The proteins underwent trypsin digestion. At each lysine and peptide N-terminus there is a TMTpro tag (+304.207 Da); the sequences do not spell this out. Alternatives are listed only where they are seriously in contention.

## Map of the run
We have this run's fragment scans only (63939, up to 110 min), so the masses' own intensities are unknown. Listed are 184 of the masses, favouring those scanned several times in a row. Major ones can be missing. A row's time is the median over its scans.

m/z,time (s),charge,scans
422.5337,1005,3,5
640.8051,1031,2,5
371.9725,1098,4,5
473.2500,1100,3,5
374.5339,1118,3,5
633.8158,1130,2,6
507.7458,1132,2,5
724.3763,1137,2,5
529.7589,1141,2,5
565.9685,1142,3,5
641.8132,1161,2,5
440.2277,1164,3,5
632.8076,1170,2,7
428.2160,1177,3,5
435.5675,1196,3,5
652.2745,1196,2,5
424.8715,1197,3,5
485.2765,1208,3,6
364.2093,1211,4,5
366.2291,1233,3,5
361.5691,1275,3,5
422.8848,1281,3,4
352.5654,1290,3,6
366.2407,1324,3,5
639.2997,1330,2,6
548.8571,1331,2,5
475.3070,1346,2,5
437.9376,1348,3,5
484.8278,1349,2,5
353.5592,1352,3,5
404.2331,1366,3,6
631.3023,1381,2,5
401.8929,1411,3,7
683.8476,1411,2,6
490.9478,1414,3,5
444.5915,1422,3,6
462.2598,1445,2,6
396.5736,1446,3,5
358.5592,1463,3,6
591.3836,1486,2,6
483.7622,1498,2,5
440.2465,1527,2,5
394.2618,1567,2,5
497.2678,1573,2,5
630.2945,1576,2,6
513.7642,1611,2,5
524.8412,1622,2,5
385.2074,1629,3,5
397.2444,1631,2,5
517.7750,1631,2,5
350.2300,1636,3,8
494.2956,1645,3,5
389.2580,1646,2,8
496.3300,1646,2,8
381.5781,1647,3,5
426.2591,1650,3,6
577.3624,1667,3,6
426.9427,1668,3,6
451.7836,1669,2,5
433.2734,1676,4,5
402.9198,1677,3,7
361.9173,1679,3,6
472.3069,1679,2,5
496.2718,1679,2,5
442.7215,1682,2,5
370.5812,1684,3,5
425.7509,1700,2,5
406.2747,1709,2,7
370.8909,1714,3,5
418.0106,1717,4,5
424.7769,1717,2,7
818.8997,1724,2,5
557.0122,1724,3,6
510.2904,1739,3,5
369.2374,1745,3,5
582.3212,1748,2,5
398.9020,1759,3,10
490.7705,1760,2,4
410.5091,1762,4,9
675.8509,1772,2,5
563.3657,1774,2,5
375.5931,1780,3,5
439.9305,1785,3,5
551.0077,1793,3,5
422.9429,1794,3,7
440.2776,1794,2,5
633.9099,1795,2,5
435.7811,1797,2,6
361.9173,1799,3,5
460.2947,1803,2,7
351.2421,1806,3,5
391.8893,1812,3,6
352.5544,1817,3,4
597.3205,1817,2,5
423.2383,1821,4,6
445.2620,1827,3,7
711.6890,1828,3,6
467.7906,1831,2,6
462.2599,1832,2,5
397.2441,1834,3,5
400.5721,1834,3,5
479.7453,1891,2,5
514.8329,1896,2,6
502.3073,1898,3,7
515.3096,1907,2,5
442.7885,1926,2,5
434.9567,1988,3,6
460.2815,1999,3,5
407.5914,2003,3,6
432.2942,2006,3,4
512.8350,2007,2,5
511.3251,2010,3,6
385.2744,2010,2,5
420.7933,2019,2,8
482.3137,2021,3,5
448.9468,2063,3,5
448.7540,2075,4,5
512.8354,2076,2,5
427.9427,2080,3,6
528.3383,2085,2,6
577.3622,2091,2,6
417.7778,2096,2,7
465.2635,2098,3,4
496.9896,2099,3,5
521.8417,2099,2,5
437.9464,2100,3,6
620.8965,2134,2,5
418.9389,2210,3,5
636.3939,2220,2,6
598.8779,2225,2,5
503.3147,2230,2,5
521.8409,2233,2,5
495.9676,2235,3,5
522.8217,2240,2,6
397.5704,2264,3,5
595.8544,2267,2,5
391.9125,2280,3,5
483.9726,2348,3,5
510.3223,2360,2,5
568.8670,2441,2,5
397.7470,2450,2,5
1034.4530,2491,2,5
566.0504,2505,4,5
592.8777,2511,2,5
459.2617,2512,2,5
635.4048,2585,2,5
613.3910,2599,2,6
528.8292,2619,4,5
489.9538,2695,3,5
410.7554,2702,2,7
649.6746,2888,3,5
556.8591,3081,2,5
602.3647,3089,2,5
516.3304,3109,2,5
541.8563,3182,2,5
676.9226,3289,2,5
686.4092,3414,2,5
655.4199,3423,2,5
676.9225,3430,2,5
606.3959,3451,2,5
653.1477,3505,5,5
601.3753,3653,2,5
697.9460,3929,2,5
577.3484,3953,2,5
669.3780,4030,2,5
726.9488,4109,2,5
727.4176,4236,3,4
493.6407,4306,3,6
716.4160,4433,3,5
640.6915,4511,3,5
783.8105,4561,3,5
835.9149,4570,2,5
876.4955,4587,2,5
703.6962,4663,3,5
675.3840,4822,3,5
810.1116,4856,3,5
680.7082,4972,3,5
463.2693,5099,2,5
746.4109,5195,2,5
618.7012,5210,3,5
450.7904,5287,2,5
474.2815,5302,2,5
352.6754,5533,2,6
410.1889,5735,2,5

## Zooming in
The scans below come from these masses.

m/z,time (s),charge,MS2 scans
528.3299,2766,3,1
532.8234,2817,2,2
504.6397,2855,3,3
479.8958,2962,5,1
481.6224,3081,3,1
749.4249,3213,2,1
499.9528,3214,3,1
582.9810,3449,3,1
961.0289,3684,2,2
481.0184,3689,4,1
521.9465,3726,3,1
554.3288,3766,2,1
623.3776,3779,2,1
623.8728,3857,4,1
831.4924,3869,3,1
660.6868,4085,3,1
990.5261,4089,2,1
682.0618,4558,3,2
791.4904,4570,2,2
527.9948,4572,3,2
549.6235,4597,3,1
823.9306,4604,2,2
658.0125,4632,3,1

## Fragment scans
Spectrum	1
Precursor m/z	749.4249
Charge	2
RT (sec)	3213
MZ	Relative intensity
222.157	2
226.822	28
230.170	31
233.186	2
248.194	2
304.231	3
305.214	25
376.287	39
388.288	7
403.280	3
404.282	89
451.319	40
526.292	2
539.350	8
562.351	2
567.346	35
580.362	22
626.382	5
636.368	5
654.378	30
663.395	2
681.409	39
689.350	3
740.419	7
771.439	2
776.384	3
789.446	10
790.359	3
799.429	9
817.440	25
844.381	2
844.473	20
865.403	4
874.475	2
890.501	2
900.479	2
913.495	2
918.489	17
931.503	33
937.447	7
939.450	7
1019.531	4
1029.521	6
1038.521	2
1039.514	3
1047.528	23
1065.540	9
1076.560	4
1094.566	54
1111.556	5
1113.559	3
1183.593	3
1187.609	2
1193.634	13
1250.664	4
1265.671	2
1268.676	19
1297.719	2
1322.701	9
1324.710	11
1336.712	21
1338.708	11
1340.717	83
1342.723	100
Top candidate: VYSYTEK (confidence 0.99)
Interpreted peaks:
451.319 y1
580.362 y2
681.409 y3
844.473 y4
931.503 y5
1094.566 y6
404.282 b1
567.346 b2
654.378 b3
817.440 b4
918.489 b5
1047.528 b6
562.351 y2-H2O
663.395 y3-H2O
913.495 y5-H2O
1076.560 y6-H2O
636.368 b3-H2O
799.429 b4-H2O
900.479 b5-H2O
1029.521 b6-H2O
376.287 a1
539.350 a2
626.382 a3
789.446 a4
1019.531 a6
740.419 p-H2O^2
305.214 cleaved tag

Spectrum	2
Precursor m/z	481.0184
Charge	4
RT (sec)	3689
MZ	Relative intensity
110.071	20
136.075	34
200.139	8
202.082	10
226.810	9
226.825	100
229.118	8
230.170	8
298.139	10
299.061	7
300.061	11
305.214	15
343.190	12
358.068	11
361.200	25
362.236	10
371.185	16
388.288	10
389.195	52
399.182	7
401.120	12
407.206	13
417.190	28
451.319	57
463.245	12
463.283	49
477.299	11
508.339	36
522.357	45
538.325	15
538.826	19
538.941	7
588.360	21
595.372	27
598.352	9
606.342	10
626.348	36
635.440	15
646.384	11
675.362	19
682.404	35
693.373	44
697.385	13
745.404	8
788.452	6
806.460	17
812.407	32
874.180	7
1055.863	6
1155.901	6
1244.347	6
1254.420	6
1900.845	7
Top candidate: GTYADLSNISSGK (confidence 0.99)
Interpreted peaks:
451.319 y1
508.339 y2
595.372 y3
682.404 y4
362.236 b1
463.283 b2
626.348 b3
697.385 b4
812.407 b5
598.352 a3
136.075 imm. Y
305.214 cleaved tag

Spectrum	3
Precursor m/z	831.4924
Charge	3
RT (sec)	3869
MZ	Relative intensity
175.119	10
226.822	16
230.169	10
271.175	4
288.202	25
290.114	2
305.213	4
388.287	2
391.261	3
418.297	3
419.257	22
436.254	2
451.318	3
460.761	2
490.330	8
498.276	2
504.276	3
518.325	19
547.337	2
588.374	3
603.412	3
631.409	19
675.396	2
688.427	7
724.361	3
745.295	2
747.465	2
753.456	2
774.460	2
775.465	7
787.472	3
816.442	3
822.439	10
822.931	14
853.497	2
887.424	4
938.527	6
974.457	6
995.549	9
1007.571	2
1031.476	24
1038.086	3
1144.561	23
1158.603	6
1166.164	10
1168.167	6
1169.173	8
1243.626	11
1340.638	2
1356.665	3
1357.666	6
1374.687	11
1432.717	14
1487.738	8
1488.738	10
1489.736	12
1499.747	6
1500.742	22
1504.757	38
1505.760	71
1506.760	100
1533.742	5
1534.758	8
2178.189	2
Top candidate: IEQVIKGEAEAQHK (confidence 0.90)
Interpreted peaks:
451.318 y1
588.374 y2
787.472 y4
1038.086 y13^2
418.297 b1
547.337 b2
675.396 b3
774.460 b4
753.456 b8^2
853.497 b10^2
305.213 cleaved tag
Probably mixed in: NVLGSYGYSEIR (2+, m/z 831.44): y1 175.119, y2 288.202, y4 504.276, b2 518.325, b3 631.409, b4 688.427, y6 724.361, y7 887.424, b6 938.527, y8 974.457, b7 995.549, y9 1031.476, y10 1144.561, b8 1158.603, y11 1243.626

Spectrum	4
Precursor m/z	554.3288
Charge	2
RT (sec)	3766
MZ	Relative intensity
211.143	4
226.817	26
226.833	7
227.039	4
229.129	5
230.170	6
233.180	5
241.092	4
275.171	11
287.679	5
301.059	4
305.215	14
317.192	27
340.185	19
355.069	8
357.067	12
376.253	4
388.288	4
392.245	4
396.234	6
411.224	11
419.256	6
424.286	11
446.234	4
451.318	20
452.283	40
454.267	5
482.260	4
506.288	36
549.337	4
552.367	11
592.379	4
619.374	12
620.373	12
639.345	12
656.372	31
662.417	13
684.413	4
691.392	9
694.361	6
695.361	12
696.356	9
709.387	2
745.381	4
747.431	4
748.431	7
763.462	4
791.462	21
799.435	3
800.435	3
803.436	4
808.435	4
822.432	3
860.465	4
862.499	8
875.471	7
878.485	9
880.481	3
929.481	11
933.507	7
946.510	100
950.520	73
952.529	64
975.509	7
Top candidate: FPLEAAR (confidence 0.95)
Interpreted peaks:
317.192 y3
446.234 y4
656.372 y6
452.283 b1
549.337 b2
662.417 b3
791.462 b4
862.499 b5
229.129 y2-NH3
639.345 y6-NH3
424.286 a1
763.462 a4
340.185 int PLE
411.224 int PLEA
482.260 int PLEAA
305.215 cleaved tag

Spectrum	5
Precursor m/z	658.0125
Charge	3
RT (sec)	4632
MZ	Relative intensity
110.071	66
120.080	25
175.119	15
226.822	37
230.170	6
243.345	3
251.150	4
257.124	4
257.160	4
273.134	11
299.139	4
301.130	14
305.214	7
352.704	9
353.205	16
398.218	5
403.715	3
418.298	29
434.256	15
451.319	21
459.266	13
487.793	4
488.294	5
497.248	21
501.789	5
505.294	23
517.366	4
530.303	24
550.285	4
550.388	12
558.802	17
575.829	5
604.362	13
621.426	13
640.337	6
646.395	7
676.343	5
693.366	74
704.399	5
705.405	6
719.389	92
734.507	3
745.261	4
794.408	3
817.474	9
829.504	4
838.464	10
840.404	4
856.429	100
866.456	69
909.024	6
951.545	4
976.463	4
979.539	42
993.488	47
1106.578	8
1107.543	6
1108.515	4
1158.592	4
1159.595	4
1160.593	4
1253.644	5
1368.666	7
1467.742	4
Top candidate: EAVDFLHYYAGQVR (confidence 0.99)
Interpreted peaks:
175.119 y1
459.266 y4
530.303 y5
693.366 y6
856.429 y7
993.488 y8
497.248 y8^2
1106.578 y9
1253.644 y10
1368.666 y11
1467.742 y12
434.256 b1
505.294 b2
604.362 b3
719.389 b4
866.456 b5
979.539 b6
558.802 b7^2
640.337 b8^2
257.160 y2-NH3
676.343 y6-NH3
976.463 y8-NH3
838.464 a5
951.545 a6
251.150 int LH
257.124 int AGQ
273.134 int HY-CO
301.130 int HY
398.218 int FLH
110.071 imm. H
120.080 imm. F
305.214 cleaved tag

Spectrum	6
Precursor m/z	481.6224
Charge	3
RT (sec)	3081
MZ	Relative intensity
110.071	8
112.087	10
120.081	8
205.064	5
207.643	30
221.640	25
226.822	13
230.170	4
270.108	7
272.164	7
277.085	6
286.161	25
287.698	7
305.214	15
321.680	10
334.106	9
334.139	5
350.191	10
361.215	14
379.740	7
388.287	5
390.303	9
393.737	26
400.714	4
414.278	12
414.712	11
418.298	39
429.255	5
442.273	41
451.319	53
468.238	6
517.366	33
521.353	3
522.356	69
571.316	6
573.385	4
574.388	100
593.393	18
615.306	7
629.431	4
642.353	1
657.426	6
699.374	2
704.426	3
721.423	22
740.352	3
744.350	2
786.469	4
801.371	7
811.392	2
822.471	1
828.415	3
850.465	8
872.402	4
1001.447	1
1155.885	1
Top candidate: LVGM[Oxidation]EAAK (confidence 0.99)
Interpreted peaks:
451.319 y1
522.356 y2
593.393 y3
418.298 b1
517.366 b2
574.388 b3
721.423 b4
850.465 b5
704.426 y4-H2O
657.426 b4-CH4SO
786.469 b5-CH4SO
390.303 a1
822.471 a5
205.064 int GM[Oxidation]
277.085 int M[Oxidation]E
334.106 int GM[Oxidation]E
305.214 cleaved tag

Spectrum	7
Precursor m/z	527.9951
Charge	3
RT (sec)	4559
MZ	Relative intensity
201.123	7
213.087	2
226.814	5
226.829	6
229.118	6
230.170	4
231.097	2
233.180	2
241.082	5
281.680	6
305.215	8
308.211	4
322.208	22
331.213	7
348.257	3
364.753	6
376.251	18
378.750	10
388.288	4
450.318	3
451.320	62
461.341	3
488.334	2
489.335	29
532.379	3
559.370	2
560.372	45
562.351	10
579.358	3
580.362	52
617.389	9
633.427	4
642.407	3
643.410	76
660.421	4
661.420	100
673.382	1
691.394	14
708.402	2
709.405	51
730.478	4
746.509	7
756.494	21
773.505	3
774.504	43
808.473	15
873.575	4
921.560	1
Top candidate: ALATLVEEK (confidence 0.99)
Interpreted peaks:
451.320 y1
580.362 y2
709.405 y3
808.473 y4
921.560 y5
376.251 b1
489.335 b2
560.372 b3
661.420 b4
774.504 b5
873.575 b6
562.351 y2-H2O
281.680 y2-H2O^2
691.394 y3-H2O
643.410 b4-H2O
756.494 b5-H2O
348.257 a1
461.341 a2
532.379 a3
633.427 a4
746.509 a5
201.123 int VE-CO
229.118 int VE
305.215 cleaved tag

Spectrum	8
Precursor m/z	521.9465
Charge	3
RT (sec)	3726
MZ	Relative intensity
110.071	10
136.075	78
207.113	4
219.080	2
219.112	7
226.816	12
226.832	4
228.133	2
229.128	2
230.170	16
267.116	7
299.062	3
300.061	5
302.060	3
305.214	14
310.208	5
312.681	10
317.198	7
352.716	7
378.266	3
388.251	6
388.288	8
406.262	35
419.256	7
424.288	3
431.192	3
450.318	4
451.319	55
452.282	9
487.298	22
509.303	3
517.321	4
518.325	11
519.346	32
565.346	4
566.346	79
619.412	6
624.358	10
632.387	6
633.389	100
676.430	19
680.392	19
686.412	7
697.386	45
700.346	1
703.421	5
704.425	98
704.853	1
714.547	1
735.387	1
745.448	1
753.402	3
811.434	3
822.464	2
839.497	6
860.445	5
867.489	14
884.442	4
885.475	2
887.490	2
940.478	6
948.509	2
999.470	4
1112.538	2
Top candidate: FIDMEHGAIAR (confidence 0.90)
Interpreted peaks:
487.298 y5
624.358 y6
312.681 y6^2
753.402 y7
884.442 y8
999.470 y9
1112.538 y10
452.282 b1
680.392 b3
811.434 b4
940.478 b5
229.128 y2-NH3
735.387 y7-H2O
424.288 a1
110.071 imm. H
305.214 cleaved tag

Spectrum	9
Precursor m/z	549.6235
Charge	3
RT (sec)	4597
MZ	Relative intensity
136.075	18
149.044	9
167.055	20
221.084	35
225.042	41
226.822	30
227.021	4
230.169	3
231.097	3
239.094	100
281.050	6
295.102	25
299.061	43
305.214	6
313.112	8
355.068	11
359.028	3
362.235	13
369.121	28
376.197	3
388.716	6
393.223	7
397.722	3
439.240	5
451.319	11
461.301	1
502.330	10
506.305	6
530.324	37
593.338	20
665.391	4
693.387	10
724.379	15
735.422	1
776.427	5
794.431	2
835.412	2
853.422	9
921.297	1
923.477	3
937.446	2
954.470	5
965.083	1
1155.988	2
Top candidate: GPAYTEMSLFAR (confidence 0.99)
Interpreted peaks:
393.223 y3
506.305 y4
593.338 y5
724.379 y6
853.422 y7
954.470 y8
362.235 b1
530.324 b3
693.387 b4
794.431 b5
923.477 b6
376.197 y3-NH3
835.412 y7-H2O
937.446 y8-NH3
776.427 b5-H2O
502.330 a3
665.391 a4
136.075 imm. Y
305.214 cleaved tag

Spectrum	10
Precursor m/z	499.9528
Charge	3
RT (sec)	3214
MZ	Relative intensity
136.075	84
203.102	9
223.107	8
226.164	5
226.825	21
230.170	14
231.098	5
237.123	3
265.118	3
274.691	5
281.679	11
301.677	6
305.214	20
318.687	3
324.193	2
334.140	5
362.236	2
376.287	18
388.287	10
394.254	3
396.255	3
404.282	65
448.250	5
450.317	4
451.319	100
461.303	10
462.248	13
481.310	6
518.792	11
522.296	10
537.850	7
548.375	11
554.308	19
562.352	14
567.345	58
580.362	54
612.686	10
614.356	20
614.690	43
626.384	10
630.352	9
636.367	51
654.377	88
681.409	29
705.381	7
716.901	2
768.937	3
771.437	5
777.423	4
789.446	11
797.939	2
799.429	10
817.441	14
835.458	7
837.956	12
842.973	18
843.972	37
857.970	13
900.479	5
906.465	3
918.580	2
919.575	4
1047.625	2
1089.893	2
Same neutral mass as scan 1, in a different charge state and at about the same time. Recurring here: that scan's b1, b2, b3, b4, y1, y2 and y3.
Top candidate: VYSYTEK (confidence 0.98)
Interpreted peaks:
451.319 y1
226.164 y1^2
580.362 y2
681.409 y3
404.282 b1
567.345 b2
654.377 b3
817.441 b4
562.352 y2-H2O
281.679 y2-H2O^2
636.367 b3-H2O
799.429 b4-H2O
900.479 b5-H2O
376.287 a1
626.384 a3
789.446 a4
203.102 int TE-CO
231.098 int TE
237.123 int YT-CO
265.118 int YT
136.075 imm. Y
305.214 cleaved tag

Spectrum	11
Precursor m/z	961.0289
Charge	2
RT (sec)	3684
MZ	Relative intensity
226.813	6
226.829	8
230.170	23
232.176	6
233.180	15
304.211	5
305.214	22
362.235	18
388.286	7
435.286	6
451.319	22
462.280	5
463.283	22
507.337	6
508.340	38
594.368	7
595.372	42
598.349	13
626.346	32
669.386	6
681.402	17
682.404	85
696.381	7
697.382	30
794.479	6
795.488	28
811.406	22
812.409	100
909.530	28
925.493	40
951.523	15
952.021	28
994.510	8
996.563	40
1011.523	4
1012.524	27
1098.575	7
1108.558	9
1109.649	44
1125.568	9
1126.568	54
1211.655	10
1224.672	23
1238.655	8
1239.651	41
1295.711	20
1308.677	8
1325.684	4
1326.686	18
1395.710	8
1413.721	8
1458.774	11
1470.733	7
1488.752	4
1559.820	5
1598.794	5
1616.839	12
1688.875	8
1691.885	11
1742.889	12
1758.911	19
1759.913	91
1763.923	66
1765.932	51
Same neutral mass as scan 2, at another charge and at about the same time. Recurring here: scan 2's b2, b3, b4, b5, y1, y2, y3 and y4.
Top candidate: GTYADLSNISSGK (confidence 0.99)
Interpreted peaks:
451.319 y1
508.340 y2
595.372 y3
682.404 y4
795.488 y5
909.530 y6
996.563 y7
1109.649 y8
1224.672 y9
1295.711 y10
1458.774 y11
1559.820 y12
362.235 b1
463.283 b2
626.346 b3
697.382 b4
812.409 b5
925.493 b6
1012.524 b7
1126.568 b8
1239.651 b9
1326.686 b10
1413.721 b11
1470.733 b12
994.510 b7-H2O
1108.558 b8-H2O
1308.677 b10-H2O
1395.710 b11-H2O
435.286 a2
598.349 a3
669.386 a4
1098.575 a8
1211.655 a9
952.021 p-H2O^2
305.214 cleaved tag

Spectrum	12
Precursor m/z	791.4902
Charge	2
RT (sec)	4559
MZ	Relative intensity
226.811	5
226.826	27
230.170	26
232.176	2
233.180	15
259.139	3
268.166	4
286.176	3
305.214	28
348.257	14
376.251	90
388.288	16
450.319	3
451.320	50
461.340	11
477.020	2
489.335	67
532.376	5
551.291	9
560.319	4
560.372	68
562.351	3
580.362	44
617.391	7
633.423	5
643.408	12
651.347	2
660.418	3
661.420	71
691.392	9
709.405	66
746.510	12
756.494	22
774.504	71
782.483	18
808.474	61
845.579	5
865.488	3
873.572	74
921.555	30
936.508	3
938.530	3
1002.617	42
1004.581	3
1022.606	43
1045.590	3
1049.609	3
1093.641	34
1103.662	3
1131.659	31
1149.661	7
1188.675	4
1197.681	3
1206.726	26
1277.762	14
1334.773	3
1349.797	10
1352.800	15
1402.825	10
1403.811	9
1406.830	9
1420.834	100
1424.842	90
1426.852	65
The same neutral mass as scan 7, at another charge and at about the same time. Recurring here: scan 7's b4, b5, b6, y1, y2, y3, y4 and y5.
Top candidate: ALATLVEEK (confidence 0.99)
Interpreted peaks:
451.320 y1
580.362 y2
709.405 y3
808.474 y4
921.555 y5
1022.606 y6
1093.641 y7
1206.726 y8
376.251 b1
489.335 b2
560.372 b3
661.420 b4
774.504 b5
873.572 b6
1002.617 b7
1131.659 b8
562.351 y2-H2O
691.392 y3-H2O
643.408 b4-H2O
756.494 b5-H2O
348.257 a1
461.340 a2
532.376 a3
633.423 a4
746.510 a5
845.579 a6
1103.662 a8
782.483 p-H2O^2
268.166 int LAT-H2O
286.176 int LAT
305.214 cleaved tag

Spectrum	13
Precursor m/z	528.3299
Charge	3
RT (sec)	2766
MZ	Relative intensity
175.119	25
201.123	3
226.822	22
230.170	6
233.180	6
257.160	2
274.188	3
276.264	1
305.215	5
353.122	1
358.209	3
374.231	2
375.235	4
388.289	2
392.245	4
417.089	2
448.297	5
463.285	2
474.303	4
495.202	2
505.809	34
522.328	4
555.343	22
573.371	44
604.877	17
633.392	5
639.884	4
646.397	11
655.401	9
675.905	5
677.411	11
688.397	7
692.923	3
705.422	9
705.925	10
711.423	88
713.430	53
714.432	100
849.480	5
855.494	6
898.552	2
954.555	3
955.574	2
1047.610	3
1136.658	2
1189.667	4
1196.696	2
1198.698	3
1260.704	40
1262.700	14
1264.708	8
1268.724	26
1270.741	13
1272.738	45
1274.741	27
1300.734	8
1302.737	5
Top candidate: SAKDVVTVR (confidence 0.99)
Interpreted peaks:
175.119 y1
274.188 y2
375.235 y3
474.303 y4
573.371 y5
688.397 y6
392.245 b1
463.285 b2
448.297 b3^2
505.809 b4^2
555.343 b5^2
604.877 b6^2
655.401 b7^2
257.160 y2-NH3
358.209 y3-NH3
646.397 b7-H2O^2
522.328 p-H2O^3
305.215 cleaved tag

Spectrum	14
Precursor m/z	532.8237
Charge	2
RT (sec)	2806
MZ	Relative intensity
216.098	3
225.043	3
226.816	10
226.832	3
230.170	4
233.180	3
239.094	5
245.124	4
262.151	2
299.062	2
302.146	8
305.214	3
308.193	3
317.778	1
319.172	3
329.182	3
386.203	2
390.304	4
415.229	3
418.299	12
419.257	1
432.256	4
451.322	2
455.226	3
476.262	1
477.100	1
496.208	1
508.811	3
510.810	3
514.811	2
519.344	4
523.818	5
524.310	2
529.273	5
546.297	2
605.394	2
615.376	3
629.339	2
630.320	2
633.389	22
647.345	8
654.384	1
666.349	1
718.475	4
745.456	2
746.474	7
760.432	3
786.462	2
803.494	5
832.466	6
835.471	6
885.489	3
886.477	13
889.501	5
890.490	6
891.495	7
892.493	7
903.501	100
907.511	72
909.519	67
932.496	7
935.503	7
Top candidate: ITNLGSR (confidence 0.99)
Interpreted peaks:
262.151 y2
319.172 y3
432.256 y4
546.297 y5
647.345 y6
418.299 b1
519.344 b2
633.389 b3
746.474 b4
803.494 b5
245.124 y2-NH3
302.146 y3-NH3
415.229 y4-NH3
529.273 y5-NH3
629.339 y6-H2O
630.320 y6-NH3
615.376 b3-H2O
786.462 b5-NH3
390.304 a1
605.394 a3
718.475 a4
523.818 p-H2O^2
524.310 p-NH3^2
329.182 int TNL
386.203 int TNLG
305.214 cleaved tag

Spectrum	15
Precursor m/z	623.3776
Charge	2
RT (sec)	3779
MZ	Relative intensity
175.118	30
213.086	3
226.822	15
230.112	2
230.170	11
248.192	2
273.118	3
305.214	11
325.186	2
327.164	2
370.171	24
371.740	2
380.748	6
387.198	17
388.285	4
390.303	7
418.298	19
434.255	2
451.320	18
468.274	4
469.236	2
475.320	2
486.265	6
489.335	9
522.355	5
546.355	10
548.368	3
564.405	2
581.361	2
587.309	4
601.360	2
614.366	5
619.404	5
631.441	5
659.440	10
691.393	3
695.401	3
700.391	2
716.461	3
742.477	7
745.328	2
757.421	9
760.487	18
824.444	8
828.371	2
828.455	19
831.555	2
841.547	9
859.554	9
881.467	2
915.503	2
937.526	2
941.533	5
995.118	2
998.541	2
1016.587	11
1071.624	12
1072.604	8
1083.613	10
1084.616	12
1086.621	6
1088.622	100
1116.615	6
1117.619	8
Top candidate: LAGITVPDR (confidence 0.99)
Interpreted peaks:
175.118 y1
387.198 y3
486.265 y4
587.309 y5
700.391 y6
757.421 y7
828.455 y8
418.298 b1
489.335 b2
546.355 b3
659.440 b4
760.487 b5
859.554 b6
1071.624 b8
273.118 y2-NH3
370.171 y3-NH3
469.236 y4-NH3
742.477 b5-H2O
841.547 b6-H2O
390.303 a1
631.441 a4
831.555 a6
614.366 p-H2O^2
213.086 int PD
305.214 cleaved tag
Probably mixed in: YINELQANPAK (3+, m/z 623.70): y1 451.320, y2 522.355, b2 581.361, y3 619.404, b3 695.401, b4 824.444, b5 937.526

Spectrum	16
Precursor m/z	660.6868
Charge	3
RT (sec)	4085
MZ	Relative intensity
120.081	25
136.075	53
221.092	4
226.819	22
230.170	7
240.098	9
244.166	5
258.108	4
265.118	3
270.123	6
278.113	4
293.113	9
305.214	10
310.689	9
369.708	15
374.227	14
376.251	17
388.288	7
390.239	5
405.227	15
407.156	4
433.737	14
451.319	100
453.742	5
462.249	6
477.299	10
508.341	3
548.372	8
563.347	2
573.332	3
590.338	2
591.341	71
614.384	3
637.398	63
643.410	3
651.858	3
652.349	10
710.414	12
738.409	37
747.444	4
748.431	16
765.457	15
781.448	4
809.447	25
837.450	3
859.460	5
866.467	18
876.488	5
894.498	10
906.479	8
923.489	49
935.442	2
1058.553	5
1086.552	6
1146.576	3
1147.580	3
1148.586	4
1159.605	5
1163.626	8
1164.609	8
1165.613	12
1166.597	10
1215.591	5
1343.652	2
Top candidate: ATNFAGGYEQWK (confidence 0.99)
Interpreted peaks:
451.319 y1
637.398 y2
765.457 y3
894.498 y4
376.251 b1
477.299 b2
591.341 b3
738.409 b4
809.447 b5
866.467 b6
923.489 b7
1086.552 b8
1215.591 b9
1343.652 b10
310.689 y2-NH3^2
747.444 y3-H2O
748.431 y3-NH3
876.488 y4-H2O
573.332 b3-H2O
563.347 a3
710.414 a4
781.448 a5
1058.553 a8
221.092 int GY
240.098 int EQ-H2O
258.108 int EQ
265.118 int YE-CO
278.113 int GGY
293.113 int YE
407.156 int GGYE
120.081 imm. F
136.075 imm. Y
305.214 cleaved tag

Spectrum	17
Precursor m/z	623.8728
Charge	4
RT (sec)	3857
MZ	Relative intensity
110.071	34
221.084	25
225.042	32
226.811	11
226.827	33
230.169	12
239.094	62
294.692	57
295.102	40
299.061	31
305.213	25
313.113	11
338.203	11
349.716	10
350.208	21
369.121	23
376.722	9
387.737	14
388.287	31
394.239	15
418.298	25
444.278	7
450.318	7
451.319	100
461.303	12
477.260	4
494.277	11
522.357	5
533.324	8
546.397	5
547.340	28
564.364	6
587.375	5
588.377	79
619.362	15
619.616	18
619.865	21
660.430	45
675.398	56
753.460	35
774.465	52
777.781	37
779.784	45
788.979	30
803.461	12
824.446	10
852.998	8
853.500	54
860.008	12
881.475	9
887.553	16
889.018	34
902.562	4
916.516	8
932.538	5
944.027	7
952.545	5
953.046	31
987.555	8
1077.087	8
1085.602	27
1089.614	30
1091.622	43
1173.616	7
The same neutral mass as scan 3, in a different charge state and at about the same time. Shared peaks include that scan's b1, b2, b3, b4, b8^2, b10^2, y1 and y2.
Top candidate: IEQVIKGEAEAQHK (confidence 0.99)
Interpreted peaks:
451.319 y1
588.377 y2
294.692 y2^2
394.239 y4^2
916.516 y5
987.555 y6
494.277 y6^2
1173.616 y8
803.461 y9^2
860.008 y10^2
418.298 b1
547.340 b2
675.398 b3
774.465 b4
887.553 b5
660.430 b6^2
753.460 b8^2
788.979 b9^2
853.500 b10^2
889.018 b11^2
953.046 b12^2
350.208 y3-NH3^2
619.362 p-H2O^4
619.616 p-NH3^4
110.071 imm. H
305.213 cleaved tag
619.865 p-NH3^4 M+1

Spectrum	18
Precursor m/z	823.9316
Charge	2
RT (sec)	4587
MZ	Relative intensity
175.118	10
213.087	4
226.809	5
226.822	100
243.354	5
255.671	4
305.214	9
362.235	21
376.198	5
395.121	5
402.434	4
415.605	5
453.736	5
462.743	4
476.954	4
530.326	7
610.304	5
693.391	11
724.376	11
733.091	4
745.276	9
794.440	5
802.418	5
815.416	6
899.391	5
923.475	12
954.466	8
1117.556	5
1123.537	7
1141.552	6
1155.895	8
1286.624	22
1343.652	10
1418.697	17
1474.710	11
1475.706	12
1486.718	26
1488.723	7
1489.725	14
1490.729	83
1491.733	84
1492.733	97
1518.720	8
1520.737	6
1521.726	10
Same neutral mass as scan 9, at another charge and at about the same time. Recurring here: scan 9's b1, b3, b4, b5, b6, y6 and y8.
Top candidate: GPAYTEMSLFAR (confidence 0.99)
Interpreted peaks:
175.118 y1
724.376 y6
954.466 y8
1117.556 y9
362.235 b1
530.326 b3
693.391 b4
794.440 b5
923.475 b6
1141.552 b8
376.198 y3-NH3
1123.537 b8-H2O
815.416 p-NH3^2
305.214 cleaved tag

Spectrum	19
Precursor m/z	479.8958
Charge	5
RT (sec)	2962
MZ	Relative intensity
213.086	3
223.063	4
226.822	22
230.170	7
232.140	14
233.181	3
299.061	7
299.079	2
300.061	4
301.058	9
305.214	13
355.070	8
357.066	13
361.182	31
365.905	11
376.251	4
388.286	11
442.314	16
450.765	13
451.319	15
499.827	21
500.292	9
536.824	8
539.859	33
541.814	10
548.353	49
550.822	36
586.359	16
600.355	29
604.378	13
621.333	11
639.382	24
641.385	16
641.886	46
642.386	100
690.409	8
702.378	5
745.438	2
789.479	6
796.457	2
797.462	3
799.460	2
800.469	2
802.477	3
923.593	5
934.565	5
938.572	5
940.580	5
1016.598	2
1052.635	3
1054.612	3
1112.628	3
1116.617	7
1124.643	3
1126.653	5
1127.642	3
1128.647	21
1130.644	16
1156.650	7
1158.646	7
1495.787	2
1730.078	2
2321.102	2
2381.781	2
Top candidate: VDRPQVTVTPDKK (confidence 0.99)
Interpreted peaks:
451.319 y1
442.314 y2^2
499.827 y3^2
548.353 y4^2
365.905 y4^3
450.765 b5^2
550.822 b7^2
600.355 b8^2
541.814 b7-H2O^2
305.214 cleaved tag

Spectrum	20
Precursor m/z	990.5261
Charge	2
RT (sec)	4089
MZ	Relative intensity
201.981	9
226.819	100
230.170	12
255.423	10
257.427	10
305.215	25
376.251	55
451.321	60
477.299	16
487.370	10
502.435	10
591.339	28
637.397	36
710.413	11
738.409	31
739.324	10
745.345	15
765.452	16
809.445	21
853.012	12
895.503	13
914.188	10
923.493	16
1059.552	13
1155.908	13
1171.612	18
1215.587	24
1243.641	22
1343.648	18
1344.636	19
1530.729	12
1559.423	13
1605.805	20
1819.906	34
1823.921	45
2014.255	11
The same neutral mass as scan 16, in a different charge state and at about the same time. Recurring here: that scan's b4, b5, b7, b9, b10, y1, y2 and y3.
Top candidate: ATNFAGGYEQWK (confidence 0.99)
Interpreted peaks:
451.321 y1
637.397 y2
765.452 y3
1171.612 y7
376.251 b1
477.299 b2
591.339 b3
738.409 b4
809.445 b5
923.493 b7
1215.587 b9
1343.648 b10
710.413 a4
305.215 cleaved tag

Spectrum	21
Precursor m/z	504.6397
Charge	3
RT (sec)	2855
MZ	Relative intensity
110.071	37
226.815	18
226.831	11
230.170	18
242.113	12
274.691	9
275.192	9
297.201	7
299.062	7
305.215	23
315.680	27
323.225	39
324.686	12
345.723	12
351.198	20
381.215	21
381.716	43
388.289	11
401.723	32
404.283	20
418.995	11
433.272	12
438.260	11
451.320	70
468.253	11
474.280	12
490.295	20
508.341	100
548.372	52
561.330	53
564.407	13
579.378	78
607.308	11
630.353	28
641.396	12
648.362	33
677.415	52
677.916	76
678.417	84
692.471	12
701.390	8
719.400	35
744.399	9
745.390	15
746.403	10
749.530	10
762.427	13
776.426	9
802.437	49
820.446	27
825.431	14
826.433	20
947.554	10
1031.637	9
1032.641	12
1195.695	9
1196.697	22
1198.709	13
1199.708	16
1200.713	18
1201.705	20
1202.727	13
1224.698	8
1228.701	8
Top candidate: GAGASATLAGK (confidence 0.99)
Interpreted peaks:
451.320 y1
508.341 y2
579.378 y3
433.272 b2
490.295 b3
561.330 b4
648.362 b5
719.400 b6
820.446 b7
630.353 b5-H2O
701.390 b6-H2O
802.437 b7-H2O
305.215 cleaved tag

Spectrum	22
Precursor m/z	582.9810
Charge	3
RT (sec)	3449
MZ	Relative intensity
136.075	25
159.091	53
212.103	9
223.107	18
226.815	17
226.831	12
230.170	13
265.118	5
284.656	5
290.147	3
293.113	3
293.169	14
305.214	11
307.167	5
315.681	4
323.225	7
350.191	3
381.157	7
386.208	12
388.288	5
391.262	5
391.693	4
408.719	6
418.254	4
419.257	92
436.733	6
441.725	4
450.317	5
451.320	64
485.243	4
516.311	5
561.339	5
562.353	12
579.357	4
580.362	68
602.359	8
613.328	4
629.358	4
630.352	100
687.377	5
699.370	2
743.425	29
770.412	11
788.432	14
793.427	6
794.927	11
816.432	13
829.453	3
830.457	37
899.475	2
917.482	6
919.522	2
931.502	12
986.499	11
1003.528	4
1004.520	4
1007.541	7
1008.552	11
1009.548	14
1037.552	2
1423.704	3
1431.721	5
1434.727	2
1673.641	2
Top candidate: NPNWTSYEK (confidence 0.99)
Interpreted peaks:
451.320 y1
580.362 y2
743.425 y3
830.457 y4
931.502 y5
419.257 b1
516.311 b2
630.352 b3
816.432 b4
917.482 b5
1004.520 b6
562.353 y2-H2O
613.328 b3-NH3
899.475 b5-H2O
986.499 b6-H2O
391.262 a1
602.359 a3
788.432 a4
212.103 int PN
265.118 int YE-CO
293.113 int YE
136.075 imm. Y
159.091 imm. W
305.214 cleaved tag

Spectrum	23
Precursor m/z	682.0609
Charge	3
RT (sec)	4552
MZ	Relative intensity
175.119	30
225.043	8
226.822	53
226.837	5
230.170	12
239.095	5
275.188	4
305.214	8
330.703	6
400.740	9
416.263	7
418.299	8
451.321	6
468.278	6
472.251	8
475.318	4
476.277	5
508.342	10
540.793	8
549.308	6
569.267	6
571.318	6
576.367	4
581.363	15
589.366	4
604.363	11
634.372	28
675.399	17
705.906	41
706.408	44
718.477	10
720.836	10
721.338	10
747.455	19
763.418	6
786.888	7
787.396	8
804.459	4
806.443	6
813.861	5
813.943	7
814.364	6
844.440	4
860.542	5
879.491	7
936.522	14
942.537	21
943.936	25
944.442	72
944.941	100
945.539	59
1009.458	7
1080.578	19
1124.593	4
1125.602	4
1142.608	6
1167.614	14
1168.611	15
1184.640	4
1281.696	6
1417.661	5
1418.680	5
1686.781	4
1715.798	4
Top candidate: LTDIISPAERVEQLR (confidence 0.99)
Interpreted peaks:
175.119 y1
416.263 y3
400.740 y6^2
549.308 y9^2
1184.640 y10
705.906 y12^2
763.418 y13^2
813.943 y14^2
418.299 b1
634.372 b3
747.455 b4
860.542 b5
1080.578 y9-NH3
540.793 y9-NH3^2
1167.614 y10-NH3
806.443 b12-NH3^2
305.214 cleaved tag
706.408 y12^2 M+1
1168.611 y10-NH3 M+1

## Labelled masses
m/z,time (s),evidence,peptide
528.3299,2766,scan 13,SAKDVVTVR
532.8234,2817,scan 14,ITNLGSR
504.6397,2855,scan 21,GAGASATLAGK
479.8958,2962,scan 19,VDRPQVTVTPDKK
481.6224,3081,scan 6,LVGM[Oxidation]EAAK
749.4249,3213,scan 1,VYSYTEK
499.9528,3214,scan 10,VYSYTEK
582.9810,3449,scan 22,NPNWTSYEK
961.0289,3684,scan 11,GTYADLSNISSGK
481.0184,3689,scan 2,GTYADLSNISSGK
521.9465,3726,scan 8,FIDMEHGAIAR
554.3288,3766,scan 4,FPLEAAR
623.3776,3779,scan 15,LAGITVPDR
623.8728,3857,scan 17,IEQVIKGEAEAQHK
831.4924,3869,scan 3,IEQVIKGEAEAQHK
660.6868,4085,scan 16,ATNFAGGYEQWK
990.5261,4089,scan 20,ATNFAGGYEQWK
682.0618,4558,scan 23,LTDIISPAERVEQLR
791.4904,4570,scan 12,ALATLVEEK
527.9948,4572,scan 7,ALATLVEEK
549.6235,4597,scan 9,GPAYTEMSLFAR
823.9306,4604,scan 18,GPAYTEMSLFAR
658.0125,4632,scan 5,EAVDFLHYYAGQVR